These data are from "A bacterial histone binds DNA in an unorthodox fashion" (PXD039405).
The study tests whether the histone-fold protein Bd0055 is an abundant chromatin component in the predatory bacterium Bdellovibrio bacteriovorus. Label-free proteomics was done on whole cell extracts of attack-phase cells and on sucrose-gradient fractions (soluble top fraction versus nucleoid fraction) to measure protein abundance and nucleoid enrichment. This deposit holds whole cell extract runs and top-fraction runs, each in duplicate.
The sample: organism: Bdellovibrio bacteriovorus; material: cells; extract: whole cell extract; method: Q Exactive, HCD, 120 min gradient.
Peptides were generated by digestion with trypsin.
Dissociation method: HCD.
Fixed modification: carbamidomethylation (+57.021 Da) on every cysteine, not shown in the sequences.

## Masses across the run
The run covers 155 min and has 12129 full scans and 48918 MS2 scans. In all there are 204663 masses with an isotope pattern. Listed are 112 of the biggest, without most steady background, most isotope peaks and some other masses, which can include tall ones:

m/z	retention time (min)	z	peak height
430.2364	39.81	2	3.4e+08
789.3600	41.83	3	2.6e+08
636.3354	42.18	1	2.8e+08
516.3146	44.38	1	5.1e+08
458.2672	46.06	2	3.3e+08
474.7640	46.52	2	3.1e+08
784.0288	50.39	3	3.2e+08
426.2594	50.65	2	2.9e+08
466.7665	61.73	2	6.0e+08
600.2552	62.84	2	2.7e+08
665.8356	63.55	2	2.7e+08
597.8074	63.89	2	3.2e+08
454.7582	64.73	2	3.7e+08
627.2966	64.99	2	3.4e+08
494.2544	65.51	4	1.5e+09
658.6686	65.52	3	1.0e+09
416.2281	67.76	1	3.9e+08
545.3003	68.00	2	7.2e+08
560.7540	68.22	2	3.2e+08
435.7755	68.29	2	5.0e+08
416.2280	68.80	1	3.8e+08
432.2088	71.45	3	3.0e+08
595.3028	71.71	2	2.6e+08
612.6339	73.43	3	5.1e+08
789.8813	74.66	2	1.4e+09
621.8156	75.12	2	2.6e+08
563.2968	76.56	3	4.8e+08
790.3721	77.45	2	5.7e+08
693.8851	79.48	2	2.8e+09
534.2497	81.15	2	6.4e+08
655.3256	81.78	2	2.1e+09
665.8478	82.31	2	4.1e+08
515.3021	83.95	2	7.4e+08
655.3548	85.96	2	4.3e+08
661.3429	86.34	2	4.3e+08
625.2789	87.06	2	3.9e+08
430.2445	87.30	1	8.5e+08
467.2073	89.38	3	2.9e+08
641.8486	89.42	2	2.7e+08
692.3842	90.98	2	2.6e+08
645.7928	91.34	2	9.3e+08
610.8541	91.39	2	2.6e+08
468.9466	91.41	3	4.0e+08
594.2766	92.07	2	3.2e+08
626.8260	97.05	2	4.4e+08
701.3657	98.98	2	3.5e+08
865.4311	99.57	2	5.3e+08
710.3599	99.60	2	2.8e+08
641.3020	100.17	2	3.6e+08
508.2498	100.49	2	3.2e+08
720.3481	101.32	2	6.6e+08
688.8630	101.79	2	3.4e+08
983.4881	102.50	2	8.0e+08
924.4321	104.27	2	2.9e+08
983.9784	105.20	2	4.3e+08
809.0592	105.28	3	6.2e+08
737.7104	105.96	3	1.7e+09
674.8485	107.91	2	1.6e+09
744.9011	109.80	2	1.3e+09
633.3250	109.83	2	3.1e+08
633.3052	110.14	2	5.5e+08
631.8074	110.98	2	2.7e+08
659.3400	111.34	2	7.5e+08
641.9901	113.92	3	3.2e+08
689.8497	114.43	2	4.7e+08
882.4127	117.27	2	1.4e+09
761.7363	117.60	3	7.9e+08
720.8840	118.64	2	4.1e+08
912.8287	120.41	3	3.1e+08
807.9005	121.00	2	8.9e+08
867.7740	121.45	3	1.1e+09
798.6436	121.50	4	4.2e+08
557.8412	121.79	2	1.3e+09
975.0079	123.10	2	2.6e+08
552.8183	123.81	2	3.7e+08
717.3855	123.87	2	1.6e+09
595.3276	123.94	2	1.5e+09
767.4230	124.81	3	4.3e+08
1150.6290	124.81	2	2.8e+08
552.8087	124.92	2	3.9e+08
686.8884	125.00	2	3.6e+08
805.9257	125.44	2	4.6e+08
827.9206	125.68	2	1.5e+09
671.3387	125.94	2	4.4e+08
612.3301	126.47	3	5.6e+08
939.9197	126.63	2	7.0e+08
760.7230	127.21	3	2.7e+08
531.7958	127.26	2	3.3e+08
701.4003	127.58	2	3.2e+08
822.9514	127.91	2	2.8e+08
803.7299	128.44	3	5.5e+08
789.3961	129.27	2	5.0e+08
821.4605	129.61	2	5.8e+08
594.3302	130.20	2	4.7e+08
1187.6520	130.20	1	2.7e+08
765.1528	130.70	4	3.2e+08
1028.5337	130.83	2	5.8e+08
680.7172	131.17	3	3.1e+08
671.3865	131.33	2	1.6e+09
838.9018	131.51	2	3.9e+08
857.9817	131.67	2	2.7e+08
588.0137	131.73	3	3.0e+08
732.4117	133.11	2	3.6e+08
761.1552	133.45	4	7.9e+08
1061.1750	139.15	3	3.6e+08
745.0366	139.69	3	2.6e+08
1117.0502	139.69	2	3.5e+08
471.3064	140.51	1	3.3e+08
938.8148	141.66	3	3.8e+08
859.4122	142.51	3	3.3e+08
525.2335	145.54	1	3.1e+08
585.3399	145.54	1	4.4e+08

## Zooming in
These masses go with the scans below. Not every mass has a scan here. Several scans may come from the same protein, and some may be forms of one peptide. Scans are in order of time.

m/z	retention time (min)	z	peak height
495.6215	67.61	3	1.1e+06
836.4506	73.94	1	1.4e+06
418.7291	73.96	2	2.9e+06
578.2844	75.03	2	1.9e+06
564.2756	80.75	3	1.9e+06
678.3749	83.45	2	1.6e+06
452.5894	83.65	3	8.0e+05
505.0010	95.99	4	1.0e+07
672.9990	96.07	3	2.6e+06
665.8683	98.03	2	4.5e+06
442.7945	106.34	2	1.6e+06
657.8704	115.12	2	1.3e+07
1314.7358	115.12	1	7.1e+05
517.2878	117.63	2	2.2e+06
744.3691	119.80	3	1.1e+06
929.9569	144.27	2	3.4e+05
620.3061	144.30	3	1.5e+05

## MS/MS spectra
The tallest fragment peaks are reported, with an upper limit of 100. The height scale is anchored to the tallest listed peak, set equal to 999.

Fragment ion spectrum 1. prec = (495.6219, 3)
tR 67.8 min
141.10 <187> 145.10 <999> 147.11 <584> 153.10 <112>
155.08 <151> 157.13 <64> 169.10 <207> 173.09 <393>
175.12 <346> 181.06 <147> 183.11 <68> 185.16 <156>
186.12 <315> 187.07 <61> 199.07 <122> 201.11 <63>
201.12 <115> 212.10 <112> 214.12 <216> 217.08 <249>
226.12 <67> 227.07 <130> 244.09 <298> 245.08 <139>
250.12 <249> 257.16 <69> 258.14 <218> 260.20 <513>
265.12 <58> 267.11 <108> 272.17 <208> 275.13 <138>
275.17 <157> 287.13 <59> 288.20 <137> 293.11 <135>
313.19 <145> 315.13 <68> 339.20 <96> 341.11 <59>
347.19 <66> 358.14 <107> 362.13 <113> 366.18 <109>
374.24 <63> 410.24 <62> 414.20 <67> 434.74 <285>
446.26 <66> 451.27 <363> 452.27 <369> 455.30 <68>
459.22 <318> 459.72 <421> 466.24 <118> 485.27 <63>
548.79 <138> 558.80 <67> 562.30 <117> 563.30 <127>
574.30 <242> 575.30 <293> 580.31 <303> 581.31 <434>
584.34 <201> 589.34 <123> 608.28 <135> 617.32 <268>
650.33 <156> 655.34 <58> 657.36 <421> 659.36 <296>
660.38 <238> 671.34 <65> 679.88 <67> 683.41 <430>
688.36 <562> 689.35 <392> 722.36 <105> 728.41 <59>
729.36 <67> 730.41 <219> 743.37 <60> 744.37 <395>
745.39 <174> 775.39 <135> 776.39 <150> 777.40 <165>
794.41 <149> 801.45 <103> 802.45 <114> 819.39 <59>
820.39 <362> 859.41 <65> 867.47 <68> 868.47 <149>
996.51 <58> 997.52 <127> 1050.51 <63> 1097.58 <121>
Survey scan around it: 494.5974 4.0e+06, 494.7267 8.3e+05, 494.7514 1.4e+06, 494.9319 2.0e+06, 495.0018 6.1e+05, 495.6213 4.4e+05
Suggested sequence: KVQVEVLADQVQK with an M+1 precursor (secure, 99%)
Protein: DUF2796 domain-containing protein (Bd1110, Q6MNX0)
Interpreted peaks:
y1 +K: 147.11
y2 +Q: 275.17
y3 +V: 374.24
y5 +DQ: 617.32
y6 +A: 688.36
y7 +L: 801.45
b4: 455.30
b5 +E: 584.34
b6 +V: 683.41
y2-H2O: 257.16
y2-NH3: 258.14
y4-NH3: 485.27
y6-NH3: 671.34
b3-NH3: 339.20
b12-H2O(2+): 660.38
y7+i: 802.45

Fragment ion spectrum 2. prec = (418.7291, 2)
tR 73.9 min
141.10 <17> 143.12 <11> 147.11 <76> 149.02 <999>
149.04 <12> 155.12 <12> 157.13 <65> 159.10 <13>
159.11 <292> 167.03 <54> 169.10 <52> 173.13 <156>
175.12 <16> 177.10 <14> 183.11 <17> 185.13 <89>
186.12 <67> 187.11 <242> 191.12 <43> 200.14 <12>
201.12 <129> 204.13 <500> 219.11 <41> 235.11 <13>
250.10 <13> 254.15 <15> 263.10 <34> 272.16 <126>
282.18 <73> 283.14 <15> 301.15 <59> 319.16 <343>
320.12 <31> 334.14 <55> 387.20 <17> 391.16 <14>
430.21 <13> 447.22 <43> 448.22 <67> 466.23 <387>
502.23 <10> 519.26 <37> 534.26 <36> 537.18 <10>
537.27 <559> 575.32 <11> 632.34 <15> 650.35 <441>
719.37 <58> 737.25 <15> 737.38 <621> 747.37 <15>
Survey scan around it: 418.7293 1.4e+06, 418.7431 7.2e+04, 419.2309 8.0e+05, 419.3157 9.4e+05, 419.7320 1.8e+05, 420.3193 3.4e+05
Suggested sequence: VSLAFDGK (secure, 99%)
Protein: DUF2796 domain-containing protein (Bd1110, Q6MNX0)
Interpreted peaks:
y1 +K: 147.11
y2 +G: 204.13
y3 +D: 319.16
y4 +F: 466.23
y5 +A: 537.27
y6 +L: 650.35
y7 +S: 737.38
b2 +VS: 187.11
y2-H2O: 186.12
y3-H2O: 301.15
y4-H2O: 448.22
y5-H2O: 519.26
y6-H2O: 632.34
y7-H2O: 719.37
b2-H2O: 169.10
b3-H2O: 282.18
a2: 159.11
internal LA-CO: 157.13
internal SL-CO: 173.13
internal SL-H2O: 183.11
internal LA: 185.13
internal AF-CO: 191.12
internal SL: 201.12
internal AF: 219.11
internal FD-CO: 235.11
internal SLA-H2O: 254.15
internal FD: 263.10
internal SLA: 272.16
internal FDG: 320.12
internal AFD: 334.14
internal AFDG: 391.16
internal LAFD: 447.22

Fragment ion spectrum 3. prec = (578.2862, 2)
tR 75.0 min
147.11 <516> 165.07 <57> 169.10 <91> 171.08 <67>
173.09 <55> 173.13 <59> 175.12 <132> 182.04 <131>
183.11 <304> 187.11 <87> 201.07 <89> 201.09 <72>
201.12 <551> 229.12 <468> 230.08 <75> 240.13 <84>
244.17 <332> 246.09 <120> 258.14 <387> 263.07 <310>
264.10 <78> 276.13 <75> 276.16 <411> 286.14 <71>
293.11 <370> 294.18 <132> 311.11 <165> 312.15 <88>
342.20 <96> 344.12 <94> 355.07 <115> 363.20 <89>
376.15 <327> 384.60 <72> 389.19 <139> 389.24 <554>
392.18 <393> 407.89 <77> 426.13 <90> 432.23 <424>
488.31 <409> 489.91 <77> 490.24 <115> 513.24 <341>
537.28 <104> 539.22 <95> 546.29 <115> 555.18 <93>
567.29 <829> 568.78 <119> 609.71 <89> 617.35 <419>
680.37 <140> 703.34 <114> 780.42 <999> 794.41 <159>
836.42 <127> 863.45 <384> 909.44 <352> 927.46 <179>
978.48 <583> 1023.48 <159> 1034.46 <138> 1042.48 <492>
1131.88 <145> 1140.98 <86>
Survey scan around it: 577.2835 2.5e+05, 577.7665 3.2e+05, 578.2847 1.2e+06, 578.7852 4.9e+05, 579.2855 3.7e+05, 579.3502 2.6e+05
Suggested sequence: LDM[+15.9949]YEVIEK (secure, 99%)
Protein: DUF2796 domain-containing protein (Bd1110, Q6MNX0)
Interpreted peaks:
y1 +K: 147.11
y2 +E: 276.16
y3 +I: 389.24
y4 +V: 488.31
y5 +E: 617.35
y6 +Y: 780.42
y7 +M[+15.9949]: 927.46
y8 +D: 1042.48
b2 +LD: 229.12
b3 +M[+15.9949]: 376.15
b4 +Y: 539.22
y2-H2O: 258.14
y7-H2O: 909.44
y8-CH4SO: 978.48
b3-CH4SO: 312.15
b6-CH4SO: 703.34
a2: 201.12
precursor-CH4SO(2+): 546.29
internal DM[+15.9949]: 263.07
internal YE: 293.11
internal M[+15.9949]Y: 311.11
internal EVI: 342.20
internal YEV: 392.18
internal DM[+15.9949]Y: 426.13
internal DM[+15.9949]YE: 555.18

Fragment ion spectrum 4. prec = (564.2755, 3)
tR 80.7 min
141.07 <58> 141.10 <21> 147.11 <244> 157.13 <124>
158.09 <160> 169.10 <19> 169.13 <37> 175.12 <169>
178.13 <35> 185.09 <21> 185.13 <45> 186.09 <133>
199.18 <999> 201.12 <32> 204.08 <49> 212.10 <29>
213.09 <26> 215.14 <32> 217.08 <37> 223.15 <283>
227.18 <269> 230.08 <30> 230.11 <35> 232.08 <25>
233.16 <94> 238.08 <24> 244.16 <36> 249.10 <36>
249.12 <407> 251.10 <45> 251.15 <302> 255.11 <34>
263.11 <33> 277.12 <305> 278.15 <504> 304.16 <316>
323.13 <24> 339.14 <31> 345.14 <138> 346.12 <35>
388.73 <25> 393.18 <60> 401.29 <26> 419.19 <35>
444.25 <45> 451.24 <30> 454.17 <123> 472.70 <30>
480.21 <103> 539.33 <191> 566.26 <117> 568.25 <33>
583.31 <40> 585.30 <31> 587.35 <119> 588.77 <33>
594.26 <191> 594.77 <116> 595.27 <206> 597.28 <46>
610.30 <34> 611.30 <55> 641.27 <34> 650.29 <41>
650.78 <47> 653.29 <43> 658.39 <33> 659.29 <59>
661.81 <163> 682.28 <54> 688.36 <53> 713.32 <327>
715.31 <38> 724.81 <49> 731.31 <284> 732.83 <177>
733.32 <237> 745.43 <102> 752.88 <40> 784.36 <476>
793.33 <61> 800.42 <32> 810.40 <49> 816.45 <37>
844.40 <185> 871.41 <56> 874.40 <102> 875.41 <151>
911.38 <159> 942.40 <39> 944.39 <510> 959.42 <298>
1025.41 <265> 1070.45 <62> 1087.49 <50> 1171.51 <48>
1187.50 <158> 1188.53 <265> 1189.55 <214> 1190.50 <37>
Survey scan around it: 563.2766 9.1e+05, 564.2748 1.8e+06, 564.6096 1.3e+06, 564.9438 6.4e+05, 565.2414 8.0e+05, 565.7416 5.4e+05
Suggested sequence: IIFETQDLHNSDMK (secure, 99%)
Protein: tRNA (guanine-N(7)-)-methyltransferase (trmB, Q6MQU0)
Interpreted peaks:
y1 +K: 147.11
y2 +M: 278.15
y3 +D: 393.18
y4 +S: 480.21
y5 +N: 594.26
y6 +H: 731.31
y7 +L: 844.40
y8 +D: 959.42
y9 +Q: 1087.49
y10 +T: 1188.53
y10(2+): 594.77
y11(2+) +E: 659.29
y12(2+) +F: 732.83
b2 +II: 227.18
y8-NH3: 942.40
y9-NH3: 1070.45
y10-NH3: 1171.51
y11-H2O(2+): 650.29
y11-NH3(2+): 650.78
a2: 199.18
internal HNS: 339.14
internal TQD: 345.14
internal HNSD: 454.17
Likely interfering peptide: NACAFFDER/2 at m/z 565.24, with y1 175.12, b2 186.09, y2 304.16, b3 346.12, y3 419.19, y4 566.26, y5 713.32, y6 784.36, y7 944.39

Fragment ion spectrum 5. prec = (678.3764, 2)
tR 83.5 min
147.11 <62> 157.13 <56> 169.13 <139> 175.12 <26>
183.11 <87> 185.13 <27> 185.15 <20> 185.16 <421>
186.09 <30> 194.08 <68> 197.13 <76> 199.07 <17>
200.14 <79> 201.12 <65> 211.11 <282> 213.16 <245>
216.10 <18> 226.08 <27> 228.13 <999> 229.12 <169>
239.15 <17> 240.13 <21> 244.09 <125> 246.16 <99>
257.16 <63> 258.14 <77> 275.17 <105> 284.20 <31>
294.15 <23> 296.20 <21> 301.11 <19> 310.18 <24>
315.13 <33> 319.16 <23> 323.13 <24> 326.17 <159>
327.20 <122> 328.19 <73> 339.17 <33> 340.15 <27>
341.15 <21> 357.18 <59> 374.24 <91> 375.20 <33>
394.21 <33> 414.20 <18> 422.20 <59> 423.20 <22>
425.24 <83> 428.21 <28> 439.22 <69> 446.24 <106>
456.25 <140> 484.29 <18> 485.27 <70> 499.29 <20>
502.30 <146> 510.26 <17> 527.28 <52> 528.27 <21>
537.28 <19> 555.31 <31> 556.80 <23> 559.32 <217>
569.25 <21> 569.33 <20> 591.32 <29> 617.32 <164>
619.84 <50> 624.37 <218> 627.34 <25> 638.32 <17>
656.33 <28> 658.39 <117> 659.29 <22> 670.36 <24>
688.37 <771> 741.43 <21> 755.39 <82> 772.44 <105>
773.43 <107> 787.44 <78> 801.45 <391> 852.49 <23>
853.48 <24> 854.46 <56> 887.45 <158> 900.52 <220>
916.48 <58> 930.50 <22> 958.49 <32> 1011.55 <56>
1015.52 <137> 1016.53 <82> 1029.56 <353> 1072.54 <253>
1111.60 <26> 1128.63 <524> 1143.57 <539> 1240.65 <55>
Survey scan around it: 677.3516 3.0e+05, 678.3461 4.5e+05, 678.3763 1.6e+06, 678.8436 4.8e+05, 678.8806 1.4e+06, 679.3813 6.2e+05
Suggested sequence: VQVEVLADQVQK (probable, 90%)
Protein: DUF2796 domain-containing protein (Bd1110, Q6MNX0)
Interpreted peaks:
y1 +K: 147.11
y2 +Q: 275.17
y3 +V: 374.24
y4 +Q: 502.30
y5 +D: 617.32
y6 +A: 688.37
y7 +L: 801.45
y8 +V: 900.52
y9 +E: 1029.56
y10 +V: 1128.63
b2 +VQ: 228.13
b3 +V: 327.20
b4 +E: 456.25
b5 +V: 555.31
b8 +LAD: 854.46
y2-H2O: 257.16
y2-NH3: 258.14
y4-H2O: 484.29
y4-NH3: 485.27
y6-H2O: 670.36
y9-H2O: 1011.55
y10-NH3: 1111.60
y11-H2O(2+): 619.84
b2-NH3: 211.11
b3-NH3: 310.18
b4-NH3: 439.22
a2: 200.14
internal LA-CO: 157.13
internal LA: 185.13
internal VL-CO: 185.16
internal VE-CO: 201.12
internal VL: 213.16
internal VE: 229.12
internal VLA: 284.20
internal ADQ: 315.13
internal VEV: 328.19
internal QVE-H2O: 339.17
internal QVE: 357.18
internal ADQV: 414.20
internal LADQ: 428.21
Likely interfering peptide: ENPVEVPPSLM[+15.9949]K/2 at m/z 678.35, with b2 244.09, y2 294.15, b3 341.15, y5 591.32, y7 787.44, y8 916.48

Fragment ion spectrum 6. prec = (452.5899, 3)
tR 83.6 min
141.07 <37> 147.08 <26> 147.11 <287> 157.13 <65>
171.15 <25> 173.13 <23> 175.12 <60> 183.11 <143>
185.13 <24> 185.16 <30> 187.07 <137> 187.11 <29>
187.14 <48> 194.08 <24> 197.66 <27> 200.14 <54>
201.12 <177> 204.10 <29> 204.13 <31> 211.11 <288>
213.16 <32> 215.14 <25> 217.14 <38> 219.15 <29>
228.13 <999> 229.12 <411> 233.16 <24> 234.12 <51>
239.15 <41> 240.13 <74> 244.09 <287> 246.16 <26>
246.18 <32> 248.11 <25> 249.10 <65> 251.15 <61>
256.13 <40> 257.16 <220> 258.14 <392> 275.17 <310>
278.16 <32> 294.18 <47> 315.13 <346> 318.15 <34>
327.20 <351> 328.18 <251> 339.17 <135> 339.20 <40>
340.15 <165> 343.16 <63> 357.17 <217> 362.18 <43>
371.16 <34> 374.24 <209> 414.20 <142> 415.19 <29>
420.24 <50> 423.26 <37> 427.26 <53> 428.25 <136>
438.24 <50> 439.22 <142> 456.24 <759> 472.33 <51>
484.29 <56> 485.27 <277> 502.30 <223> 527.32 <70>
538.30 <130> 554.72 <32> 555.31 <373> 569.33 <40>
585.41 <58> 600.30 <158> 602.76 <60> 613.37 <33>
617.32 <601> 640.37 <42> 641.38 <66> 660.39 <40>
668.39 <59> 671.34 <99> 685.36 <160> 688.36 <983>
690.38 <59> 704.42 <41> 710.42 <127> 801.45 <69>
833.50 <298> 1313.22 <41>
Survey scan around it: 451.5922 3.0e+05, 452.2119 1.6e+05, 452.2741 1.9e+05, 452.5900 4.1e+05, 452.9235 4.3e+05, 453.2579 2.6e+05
The same neutral mass as scan 5, at another charge and at about the same time. Recurring here: that scan's b5, y1, y2, y3, y4, y5, y6 and y7.
Suggested sequence: VQVEVLADQVQK (secure, 99%)
Protein: DUF2796 domain-containing protein (Bd1110, Q6MNX0)
Interpreted peaks:
y1 +K: 147.11
y2 +Q: 275.17
y3 +V: 374.24
y4 +Q: 502.30
y5 +D: 617.32
y6 +A: 688.36
y7 +L: 801.45
b2 +VQ: 228.13
b3 +V: 327.20
b4 +E: 456.24
b5 +V: 555.31
b6 +L: 668.39
y2-H2O: 257.16
y2-NH3: 258.14
y4-H2O: 484.29
y4-NH3: 485.27
y5-NH3: 600.30
y6-NH3: 671.34
b2-NH3: 211.11
b4-H2O: 438.24
b4-NH3: 439.22
a2: 200.14
a4: 428.25
internal LA-CO: 157.13
internal LA: 185.13
internal VL-CO: 185.16
internal AD: 187.07
internal VE-CO: 201.12
internal VL: 213.16
internal VE: 229.12
internal DQ: 244.09
internal ADQ: 315.13
internal VEV: 328.18
internal QVE-H2O: 339.17
internal DQV: 343.16
internal QVE: 357.17
internal ADQV: 414.20

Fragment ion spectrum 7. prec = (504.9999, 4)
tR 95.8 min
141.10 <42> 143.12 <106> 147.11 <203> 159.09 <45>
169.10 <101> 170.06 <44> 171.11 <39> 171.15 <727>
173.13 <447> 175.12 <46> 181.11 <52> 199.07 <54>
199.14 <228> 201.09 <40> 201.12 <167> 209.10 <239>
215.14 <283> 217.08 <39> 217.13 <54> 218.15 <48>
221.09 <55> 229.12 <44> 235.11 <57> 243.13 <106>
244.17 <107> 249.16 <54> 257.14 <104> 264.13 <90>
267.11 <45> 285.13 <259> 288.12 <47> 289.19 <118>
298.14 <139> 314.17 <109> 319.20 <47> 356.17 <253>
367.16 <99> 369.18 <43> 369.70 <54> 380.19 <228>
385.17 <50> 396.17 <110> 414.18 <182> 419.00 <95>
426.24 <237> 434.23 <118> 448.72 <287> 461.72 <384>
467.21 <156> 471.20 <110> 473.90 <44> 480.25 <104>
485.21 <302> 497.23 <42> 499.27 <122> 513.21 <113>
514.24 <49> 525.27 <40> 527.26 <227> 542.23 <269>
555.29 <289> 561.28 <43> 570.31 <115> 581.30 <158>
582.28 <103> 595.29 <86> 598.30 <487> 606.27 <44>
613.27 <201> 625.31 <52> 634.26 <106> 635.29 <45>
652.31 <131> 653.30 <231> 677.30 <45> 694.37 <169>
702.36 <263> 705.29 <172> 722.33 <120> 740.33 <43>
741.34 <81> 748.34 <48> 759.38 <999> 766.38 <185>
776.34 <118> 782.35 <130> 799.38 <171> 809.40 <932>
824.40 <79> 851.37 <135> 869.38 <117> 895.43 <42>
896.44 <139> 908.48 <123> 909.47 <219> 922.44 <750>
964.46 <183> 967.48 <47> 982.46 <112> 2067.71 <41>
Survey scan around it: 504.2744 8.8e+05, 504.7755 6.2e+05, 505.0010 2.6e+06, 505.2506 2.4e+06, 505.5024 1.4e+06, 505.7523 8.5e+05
Suggested sequence: LEFHAPAESIYGFEHAAK (secure, 99%)
Protein: DUF2796 domain-containing protein (Bd1110, Q6MNX0)
Interpreted peaks:
y1 +K: 147.11
y2 +A: 218.15
y3 +A: 289.19
y4 +H: 426.24
y5 +E: 555.29
y6 +F: 702.36
y7 +G: 759.38
y7(2+): 380.19
y8 +Y: 922.44
y8(2+): 461.72
y13(3+): 473.90
b2 +LE: 243.13
b4 +FH: 527.26
b4(2+): 264.13
b5 +A: 598.30
b7 +PA: 766.38
b8 +E: 895.43
b9 +S: 982.46
y2-NH3: 201.12
y12-NH3(2+): 653.30
b9-H2O: 964.46
a2: 215.14
a4: 499.27
internal AES: 288.12
internal PAE: 298.14
internal FHA: 356.17
internal APAE: 369.18
internal PAES: 385.17
internal EFH-H2O: 396.17
internal EFH: 414.18
internal GFEH: 471.20
internal EFHA: 485.21

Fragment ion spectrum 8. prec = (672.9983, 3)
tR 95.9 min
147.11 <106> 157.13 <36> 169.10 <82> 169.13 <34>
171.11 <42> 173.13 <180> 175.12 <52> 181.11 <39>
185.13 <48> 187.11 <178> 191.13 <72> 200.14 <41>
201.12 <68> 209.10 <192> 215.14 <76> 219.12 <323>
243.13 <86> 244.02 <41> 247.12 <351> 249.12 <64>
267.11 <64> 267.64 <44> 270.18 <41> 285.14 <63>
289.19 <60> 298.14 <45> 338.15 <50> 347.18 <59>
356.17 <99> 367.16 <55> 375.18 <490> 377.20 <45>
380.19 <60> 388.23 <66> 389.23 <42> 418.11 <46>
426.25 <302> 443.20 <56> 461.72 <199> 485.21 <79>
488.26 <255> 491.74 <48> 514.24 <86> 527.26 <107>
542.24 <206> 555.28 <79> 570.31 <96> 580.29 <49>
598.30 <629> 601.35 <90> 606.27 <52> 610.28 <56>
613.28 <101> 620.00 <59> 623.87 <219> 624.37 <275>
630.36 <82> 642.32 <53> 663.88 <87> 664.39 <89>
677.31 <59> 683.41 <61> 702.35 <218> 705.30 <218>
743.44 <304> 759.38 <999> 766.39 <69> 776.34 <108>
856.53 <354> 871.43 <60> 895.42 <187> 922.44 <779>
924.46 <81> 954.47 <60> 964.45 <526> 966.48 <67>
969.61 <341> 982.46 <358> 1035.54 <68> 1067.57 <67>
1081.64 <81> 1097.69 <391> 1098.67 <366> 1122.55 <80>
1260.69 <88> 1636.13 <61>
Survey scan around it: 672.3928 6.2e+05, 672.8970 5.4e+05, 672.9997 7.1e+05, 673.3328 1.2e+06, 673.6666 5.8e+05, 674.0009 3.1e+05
The same neutral mass as scan 7, at another charge and at about the same time. The peaks in common include that scan's y3, y4, y5, y6, y7, y7(2+), y8 and y8(2+).
Suggested sequence: LEFHAPAESIYGFEHAAK (secure, 99%)
Protein: DUF2796 domain-containing protein (Bd1110, Q6MNX0)
Interpreted peaks:
y1 +K: 147.11
y3 +AA: 289.19
y4 +H: 426.25
y5 +E: 555.28
y6 +F: 702.35
y7 +G: 759.38
y7(2+): 380.19
y8 +Y: 922.44
y8(2+): 461.72
y9 +I: 1035.54
y10 +S: 1122.55
b2 +LE: 243.13
b4 +FH: 527.26
b5 +A: 598.30
b7 +PA: 766.39
b8 +E: 895.42
b9 +S: 982.46
b9(2+): 491.74
y2-H2O: 200.14
y2-NH3: 201.12
b5-H2O: 580.29
b9-H2O: 964.45
a2: 215.14
a5: 570.31
a9: 954.47
internal AP: 169.10
internal HA-CO: 181.11
internal HA: 209.10
internal EH: 267.11
internal FH: 285.14
internal PAE: 298.14
internal EHA: 338.15
internal FHA: 356.17
internal HAPA: 377.20
internal EFHA: 485.21

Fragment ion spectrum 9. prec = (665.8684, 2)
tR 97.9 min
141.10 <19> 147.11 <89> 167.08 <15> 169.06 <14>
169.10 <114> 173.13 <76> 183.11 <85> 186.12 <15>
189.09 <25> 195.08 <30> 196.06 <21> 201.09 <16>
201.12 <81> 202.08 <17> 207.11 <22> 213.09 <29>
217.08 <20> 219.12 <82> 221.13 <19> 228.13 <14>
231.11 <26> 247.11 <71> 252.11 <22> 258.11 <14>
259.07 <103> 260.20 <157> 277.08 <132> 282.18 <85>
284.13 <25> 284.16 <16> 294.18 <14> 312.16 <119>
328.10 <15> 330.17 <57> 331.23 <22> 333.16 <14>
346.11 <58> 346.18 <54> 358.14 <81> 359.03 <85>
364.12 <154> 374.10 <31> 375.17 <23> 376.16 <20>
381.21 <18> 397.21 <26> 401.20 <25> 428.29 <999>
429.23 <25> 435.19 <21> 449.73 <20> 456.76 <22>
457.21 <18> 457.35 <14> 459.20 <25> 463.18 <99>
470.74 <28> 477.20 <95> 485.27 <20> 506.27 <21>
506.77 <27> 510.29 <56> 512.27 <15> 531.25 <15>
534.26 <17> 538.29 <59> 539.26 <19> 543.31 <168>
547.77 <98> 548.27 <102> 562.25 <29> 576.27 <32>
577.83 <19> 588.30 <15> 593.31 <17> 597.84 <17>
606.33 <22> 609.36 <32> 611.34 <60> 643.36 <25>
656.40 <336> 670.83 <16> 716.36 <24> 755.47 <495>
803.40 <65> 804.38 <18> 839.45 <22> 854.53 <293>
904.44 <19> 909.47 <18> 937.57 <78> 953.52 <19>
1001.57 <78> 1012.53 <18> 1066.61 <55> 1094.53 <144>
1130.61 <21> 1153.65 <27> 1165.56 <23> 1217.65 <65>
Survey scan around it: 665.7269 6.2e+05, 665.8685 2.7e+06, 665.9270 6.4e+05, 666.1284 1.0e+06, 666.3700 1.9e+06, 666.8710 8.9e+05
Suggested sequence: ISEM[+15.9949]VVLDPALK (secure, 99%)
Protein: DUF2796 domain-containing protein (Bd1110, Q6MNX0)
Interpreted peaks:
y1 +K: 147.11
y2 +L: 260.20
y3 +A: 331.23
y4 +P: 428.29
y5 +D: 543.31
y6 +L: 656.40
y7 +V: 755.47
y8 +V: 854.53
y9 +M[+15.9949]: 1001.57
y10 +E: 1130.61
y11 +S: 1217.65
b2 +IS: 201.12
b3 +E: 330.17
b4 +M[+15.9949]: 477.20
b5 +V: 576.27
y9-CH4SO: 937.57
y10-CH4SO: 1066.61
b2-H2O: 183.11
b3-H2O: 312.16
b4-H2O: 459.20
b5-CH4SO: 512.27
b6-CH4SO: 611.34
b8-CH4SO: 839.45
a2: 173.13
internal PA-CO: 141.10
internal PA: 169.10
internal SE-CO: 189.09
internal DP: 213.09
internal SE: 217.08
internal M[+15.9949]V-CO: 219.12
internal M[+15.9949]V: 247.11
internal EM[+15.9949]-H2O: 259.07
internal EM[+15.9949]: 277.08
internal PAL: 282.18
internal DPA: 284.13
internal SEM[+15.9949]-H2O: 346.11
internal M[+15.9949]VV: 346.18
internal EM[+15.9949]V-H2O: 358.14
internal SEM[+15.9949]: 364.12
internal EM[+15.9949]V: 376.16
internal LDPA: 397.21
internal SEM[+15.9949]V: 463.18

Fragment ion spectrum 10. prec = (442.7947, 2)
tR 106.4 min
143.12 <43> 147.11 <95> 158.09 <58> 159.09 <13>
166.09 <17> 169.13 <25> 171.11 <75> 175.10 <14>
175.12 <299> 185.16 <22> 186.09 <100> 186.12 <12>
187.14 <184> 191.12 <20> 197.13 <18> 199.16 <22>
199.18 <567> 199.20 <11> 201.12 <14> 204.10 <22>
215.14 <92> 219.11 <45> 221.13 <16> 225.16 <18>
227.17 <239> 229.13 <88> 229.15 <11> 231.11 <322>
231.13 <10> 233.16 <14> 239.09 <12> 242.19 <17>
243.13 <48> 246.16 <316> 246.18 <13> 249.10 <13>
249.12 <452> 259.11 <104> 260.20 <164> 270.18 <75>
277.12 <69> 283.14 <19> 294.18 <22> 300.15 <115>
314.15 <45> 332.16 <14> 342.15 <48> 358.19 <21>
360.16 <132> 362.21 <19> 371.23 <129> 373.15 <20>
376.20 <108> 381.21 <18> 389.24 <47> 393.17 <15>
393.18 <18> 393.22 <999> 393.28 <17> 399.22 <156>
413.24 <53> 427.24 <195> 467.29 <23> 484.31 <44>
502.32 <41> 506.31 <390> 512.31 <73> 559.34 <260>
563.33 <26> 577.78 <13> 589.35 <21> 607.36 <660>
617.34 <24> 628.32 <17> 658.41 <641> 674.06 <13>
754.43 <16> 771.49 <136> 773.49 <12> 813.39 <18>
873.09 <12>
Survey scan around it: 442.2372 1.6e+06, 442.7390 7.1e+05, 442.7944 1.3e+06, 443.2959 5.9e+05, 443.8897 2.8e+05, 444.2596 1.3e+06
Suggested sequence: LLVGLELK (secure, 99%)
Protein: tRNA (guanine-N(7)-)-methyltransferase (trmB, Q6MQU0)
Interpreted peaks:
y1 +K: 147.11
y2 +L: 260.20
y3 +E: 389.24
y4 +L: 502.32
y5 +G: 559.34
y6 +V: 658.41
y7 +L: 771.49
b2 +LL: 227.17
y2-H2O: 242.19
y3-H2O: 371.23
y4-H2O: 484.31
a2: 199.18
internal LVG: 270.18
internal GLE: 300.15
internal VGLE: 399.22
internal GLEL: 413.24
Likely interfering peptide: EFTLFAR/2 at m/z 442.24, with y1 175.12, y2 246.16, b2 277.12, y3 393.22, y4 506.31, y5 607.36, y6 754.43

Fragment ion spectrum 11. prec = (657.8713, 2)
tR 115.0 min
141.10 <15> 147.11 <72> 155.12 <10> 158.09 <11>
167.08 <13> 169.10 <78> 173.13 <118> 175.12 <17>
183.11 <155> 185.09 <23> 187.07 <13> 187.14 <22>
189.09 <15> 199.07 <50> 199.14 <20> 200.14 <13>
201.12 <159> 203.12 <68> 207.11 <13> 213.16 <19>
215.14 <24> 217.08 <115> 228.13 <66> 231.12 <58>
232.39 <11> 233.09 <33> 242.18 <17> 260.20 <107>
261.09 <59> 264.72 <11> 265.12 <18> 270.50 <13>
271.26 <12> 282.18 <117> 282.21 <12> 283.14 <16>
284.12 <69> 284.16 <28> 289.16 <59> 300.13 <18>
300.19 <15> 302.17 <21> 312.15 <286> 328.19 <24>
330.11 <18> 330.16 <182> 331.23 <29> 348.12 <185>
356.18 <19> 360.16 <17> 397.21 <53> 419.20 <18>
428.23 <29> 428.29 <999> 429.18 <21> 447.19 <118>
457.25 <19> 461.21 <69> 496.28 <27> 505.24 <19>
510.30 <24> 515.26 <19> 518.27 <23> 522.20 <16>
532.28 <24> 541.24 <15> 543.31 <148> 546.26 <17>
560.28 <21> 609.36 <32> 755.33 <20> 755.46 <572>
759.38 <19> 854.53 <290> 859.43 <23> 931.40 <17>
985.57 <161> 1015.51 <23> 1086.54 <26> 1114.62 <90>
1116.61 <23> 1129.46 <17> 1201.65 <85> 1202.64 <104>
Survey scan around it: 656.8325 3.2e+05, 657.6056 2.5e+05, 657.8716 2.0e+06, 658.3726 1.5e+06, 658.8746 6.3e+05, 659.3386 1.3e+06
Compared with scan 9, this peptide measures about 15.99 Da lighter. Recurring here: scan 9's b3, y1, y2, y3, y4, y5, y7 and y8. Moved by the same mass: that scan's b4 to 461.21, b5 to 560.28, y9 to 985.57, y10 to 1114.62, y11 to 1201.65.
Suggested sequence: ISEMVVLDPALK (secure, 99%)
Protein: DUF2796 domain-containing protein (Bd1110, Q6MNX0)
Interpreted peaks:
y1 +K: 147.11
y2 +L: 260.20
y3 +A: 331.23
y4 +P: 428.29
y5 +D: 543.31
y7 +VL: 755.46
y8 +V: 854.53
y9 +M: 985.57
y10 +E: 1114.62
y11 +S: 1201.65
b2 +IS: 201.12
b3 +E: 330.16
b4 +M: 461.21
b5 +V: 560.28
y2-H2O: 242.18
b2-H2O: 183.11
b3-H2O: 312.15
a2: 173.13
a3: 302.17
a5: 532.28
internal PA-CO: 141.10
internal PA: 169.10
internal SE-CO: 189.09
internal SE-H2O: 199.07
internal VV: 199.14
internal MV-CO: 203.12
internal VL: 213.16
internal SE: 217.08
internal MV: 231.12
internal EM-CO: 233.09
internal EM: 261.09
internal PAL: 282.18
internal DPA: 284.12
internal VLD: 328.19
internal SEM: 348.12
internal EMV: 360.16
internal LDPA: 397.21
internal SEMV: 447.19
y11+i: 1202.64

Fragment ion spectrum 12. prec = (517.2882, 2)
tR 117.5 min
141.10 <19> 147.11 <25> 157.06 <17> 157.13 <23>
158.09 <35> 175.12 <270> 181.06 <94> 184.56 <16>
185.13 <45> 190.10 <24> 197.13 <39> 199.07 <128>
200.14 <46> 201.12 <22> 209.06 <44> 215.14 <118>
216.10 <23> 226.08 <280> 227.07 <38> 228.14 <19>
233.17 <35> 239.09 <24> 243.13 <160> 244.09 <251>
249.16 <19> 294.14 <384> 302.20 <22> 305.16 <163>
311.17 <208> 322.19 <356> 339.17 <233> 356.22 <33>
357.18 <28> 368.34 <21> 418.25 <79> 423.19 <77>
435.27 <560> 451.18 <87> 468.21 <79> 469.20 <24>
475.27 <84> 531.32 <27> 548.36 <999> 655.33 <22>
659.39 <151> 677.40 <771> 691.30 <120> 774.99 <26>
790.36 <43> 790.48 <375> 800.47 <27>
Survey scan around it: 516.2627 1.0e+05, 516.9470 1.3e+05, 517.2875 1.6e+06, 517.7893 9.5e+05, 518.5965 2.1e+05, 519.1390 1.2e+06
Suggested sequence: ENLELLFR (secure, 99%)
Protein: tRNA (guanine-N(7)-)-methyltransferase (trmB, Q6MQU0)
Interpreted peaks:
y1 +R: 175.12
y2 +F: 322.19
y3 +L: 435.27
y4 +L: 548.36
y5 +E: 677.40
y6 +L: 790.48
b2 +EN: 244.09
b3 +L: 357.18
y1-NH3: 158.09
y2-NH3: 305.16
y3-NH3: 418.25
y5-H2O: 659.39
b2-H2O: 226.08
b2-NH3: 227.07
b3-H2O: 339.17
b4-H2O: 468.21
a2: 216.10
internal NL-CO: 200.14
internal LE-CO: 215.14
internal NL: 228.14
internal LE: 243.13

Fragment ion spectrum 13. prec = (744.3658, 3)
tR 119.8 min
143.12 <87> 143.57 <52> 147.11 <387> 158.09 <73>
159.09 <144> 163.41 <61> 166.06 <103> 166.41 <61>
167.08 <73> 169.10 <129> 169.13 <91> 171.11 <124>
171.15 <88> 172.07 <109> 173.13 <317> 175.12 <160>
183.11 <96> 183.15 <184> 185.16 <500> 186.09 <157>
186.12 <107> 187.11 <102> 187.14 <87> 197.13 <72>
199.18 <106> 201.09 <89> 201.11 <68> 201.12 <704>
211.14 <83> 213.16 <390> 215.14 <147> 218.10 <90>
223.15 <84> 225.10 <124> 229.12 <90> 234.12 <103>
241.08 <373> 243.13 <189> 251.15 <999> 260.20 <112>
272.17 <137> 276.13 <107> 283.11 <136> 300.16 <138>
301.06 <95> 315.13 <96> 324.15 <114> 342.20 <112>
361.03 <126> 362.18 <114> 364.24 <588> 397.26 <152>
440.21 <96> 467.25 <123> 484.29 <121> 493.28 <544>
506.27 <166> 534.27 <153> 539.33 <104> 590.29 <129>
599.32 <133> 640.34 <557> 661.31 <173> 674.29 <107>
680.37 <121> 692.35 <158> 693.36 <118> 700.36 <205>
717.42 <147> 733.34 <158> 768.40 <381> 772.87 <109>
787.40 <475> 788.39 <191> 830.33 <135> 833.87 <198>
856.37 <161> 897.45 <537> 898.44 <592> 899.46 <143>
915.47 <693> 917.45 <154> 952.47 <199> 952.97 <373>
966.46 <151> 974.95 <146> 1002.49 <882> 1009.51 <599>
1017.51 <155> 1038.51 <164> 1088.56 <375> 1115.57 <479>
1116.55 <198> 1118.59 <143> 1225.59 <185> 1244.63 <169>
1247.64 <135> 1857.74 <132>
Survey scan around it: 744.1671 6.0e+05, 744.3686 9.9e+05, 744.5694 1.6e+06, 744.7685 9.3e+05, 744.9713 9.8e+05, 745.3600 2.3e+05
Suggested sequence: not identified

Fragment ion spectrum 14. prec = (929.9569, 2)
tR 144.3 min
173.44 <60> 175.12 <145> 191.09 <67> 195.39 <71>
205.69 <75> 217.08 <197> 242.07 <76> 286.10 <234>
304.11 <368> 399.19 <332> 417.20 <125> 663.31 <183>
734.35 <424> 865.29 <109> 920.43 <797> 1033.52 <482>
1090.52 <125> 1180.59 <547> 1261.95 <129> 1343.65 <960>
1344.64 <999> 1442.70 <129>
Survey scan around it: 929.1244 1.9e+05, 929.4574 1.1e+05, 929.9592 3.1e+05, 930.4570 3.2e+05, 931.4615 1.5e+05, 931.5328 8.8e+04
Suggested sequence: TDSLVYFLWAMDEIR (secure, 99%)
Protein: tRNA (guanine-N(7)-)-methyltransferase (trmB, Q6MQU0)
Interpreted peaks:
y1 +R: 175.12
y5: 663.31
y6 +A: 734.35
y7 +W: 920.43
y8 +L: 1033.52
y9 +F: 1180.59
y10 +Y: 1343.65
y11 +V: 1442.70
b2 +TD: 217.08
b3 +S: 304.11
b4 +L: 417.20
b3-H2O: 286.10
b4-H2O: 399.19

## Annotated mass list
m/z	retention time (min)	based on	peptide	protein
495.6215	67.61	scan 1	KVQVEVLADQVQK with an M+1 precursor	DUF2796 domain-containing protein (Q6MNX0)
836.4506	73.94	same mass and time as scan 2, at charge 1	VSLAFDGK	DUF2796 domain-containing protein (Q6MNX0)
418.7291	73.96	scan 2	VSLAFDGK	DUF2796 domain-containing protein (Q6MNX0)
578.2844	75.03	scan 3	LDM[+15.9949]YEVIEK	DUF2796 domain-containing protein (Q6MNX0)
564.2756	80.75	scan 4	IIFETQDLHNSDMK	trmB
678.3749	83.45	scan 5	VQVEVLADQVQK	DUF2796 domain-containing protein (Q6MNX0)
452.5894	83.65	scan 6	VQVEVLADQVQK	DUF2796 domain-containing protein (Q6MNX0)
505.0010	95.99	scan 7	LEFHAPAESIYGFEHAAK	DUF2796 domain-containing protein (Q6MNX0)
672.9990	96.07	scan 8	LEFHAPAESIYGFEHAAK	DUF2796 domain-containing protein (Q6MNX0)
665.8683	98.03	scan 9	ISEM[+15.9949]VVLDPALK	DUF2796 domain-containing protein (Q6MNX0)
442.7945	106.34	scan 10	LLVGLELK	trmB
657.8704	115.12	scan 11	ISEMVVLDPALK	DUF2796 domain-containing protein (Q6MNX0)
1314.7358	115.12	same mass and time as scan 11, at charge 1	ISEMVVLDPALK	DUF2796 domain-containing protein (Q6MNX0)
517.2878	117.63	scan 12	ENLELLFR	trmB
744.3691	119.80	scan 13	no label	-
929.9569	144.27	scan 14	TDSLVYFLWAMDEIR	trmB
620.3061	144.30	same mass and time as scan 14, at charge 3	TDSLVYFLWAMDEIR	trmB

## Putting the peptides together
- Scans 1, 2, 3, 5, 6, 7, 8, 9 and 11: 6 peptides of DUF2796 domain-containing protein (Bd1110, Q6MNX0). These scans cover residues 32-39, 43-60, 79-90, 95-103 and 139-151 of its 165 residues.
- Scans 4, 10, 12 and 14: 4 peptides of tRNA (guanine-N(7)-)-methyltransferase (trmB, Q6MQU0). These scans cover residues 60-67, 130-137, 149-163 and 169-182 of its 209 residues.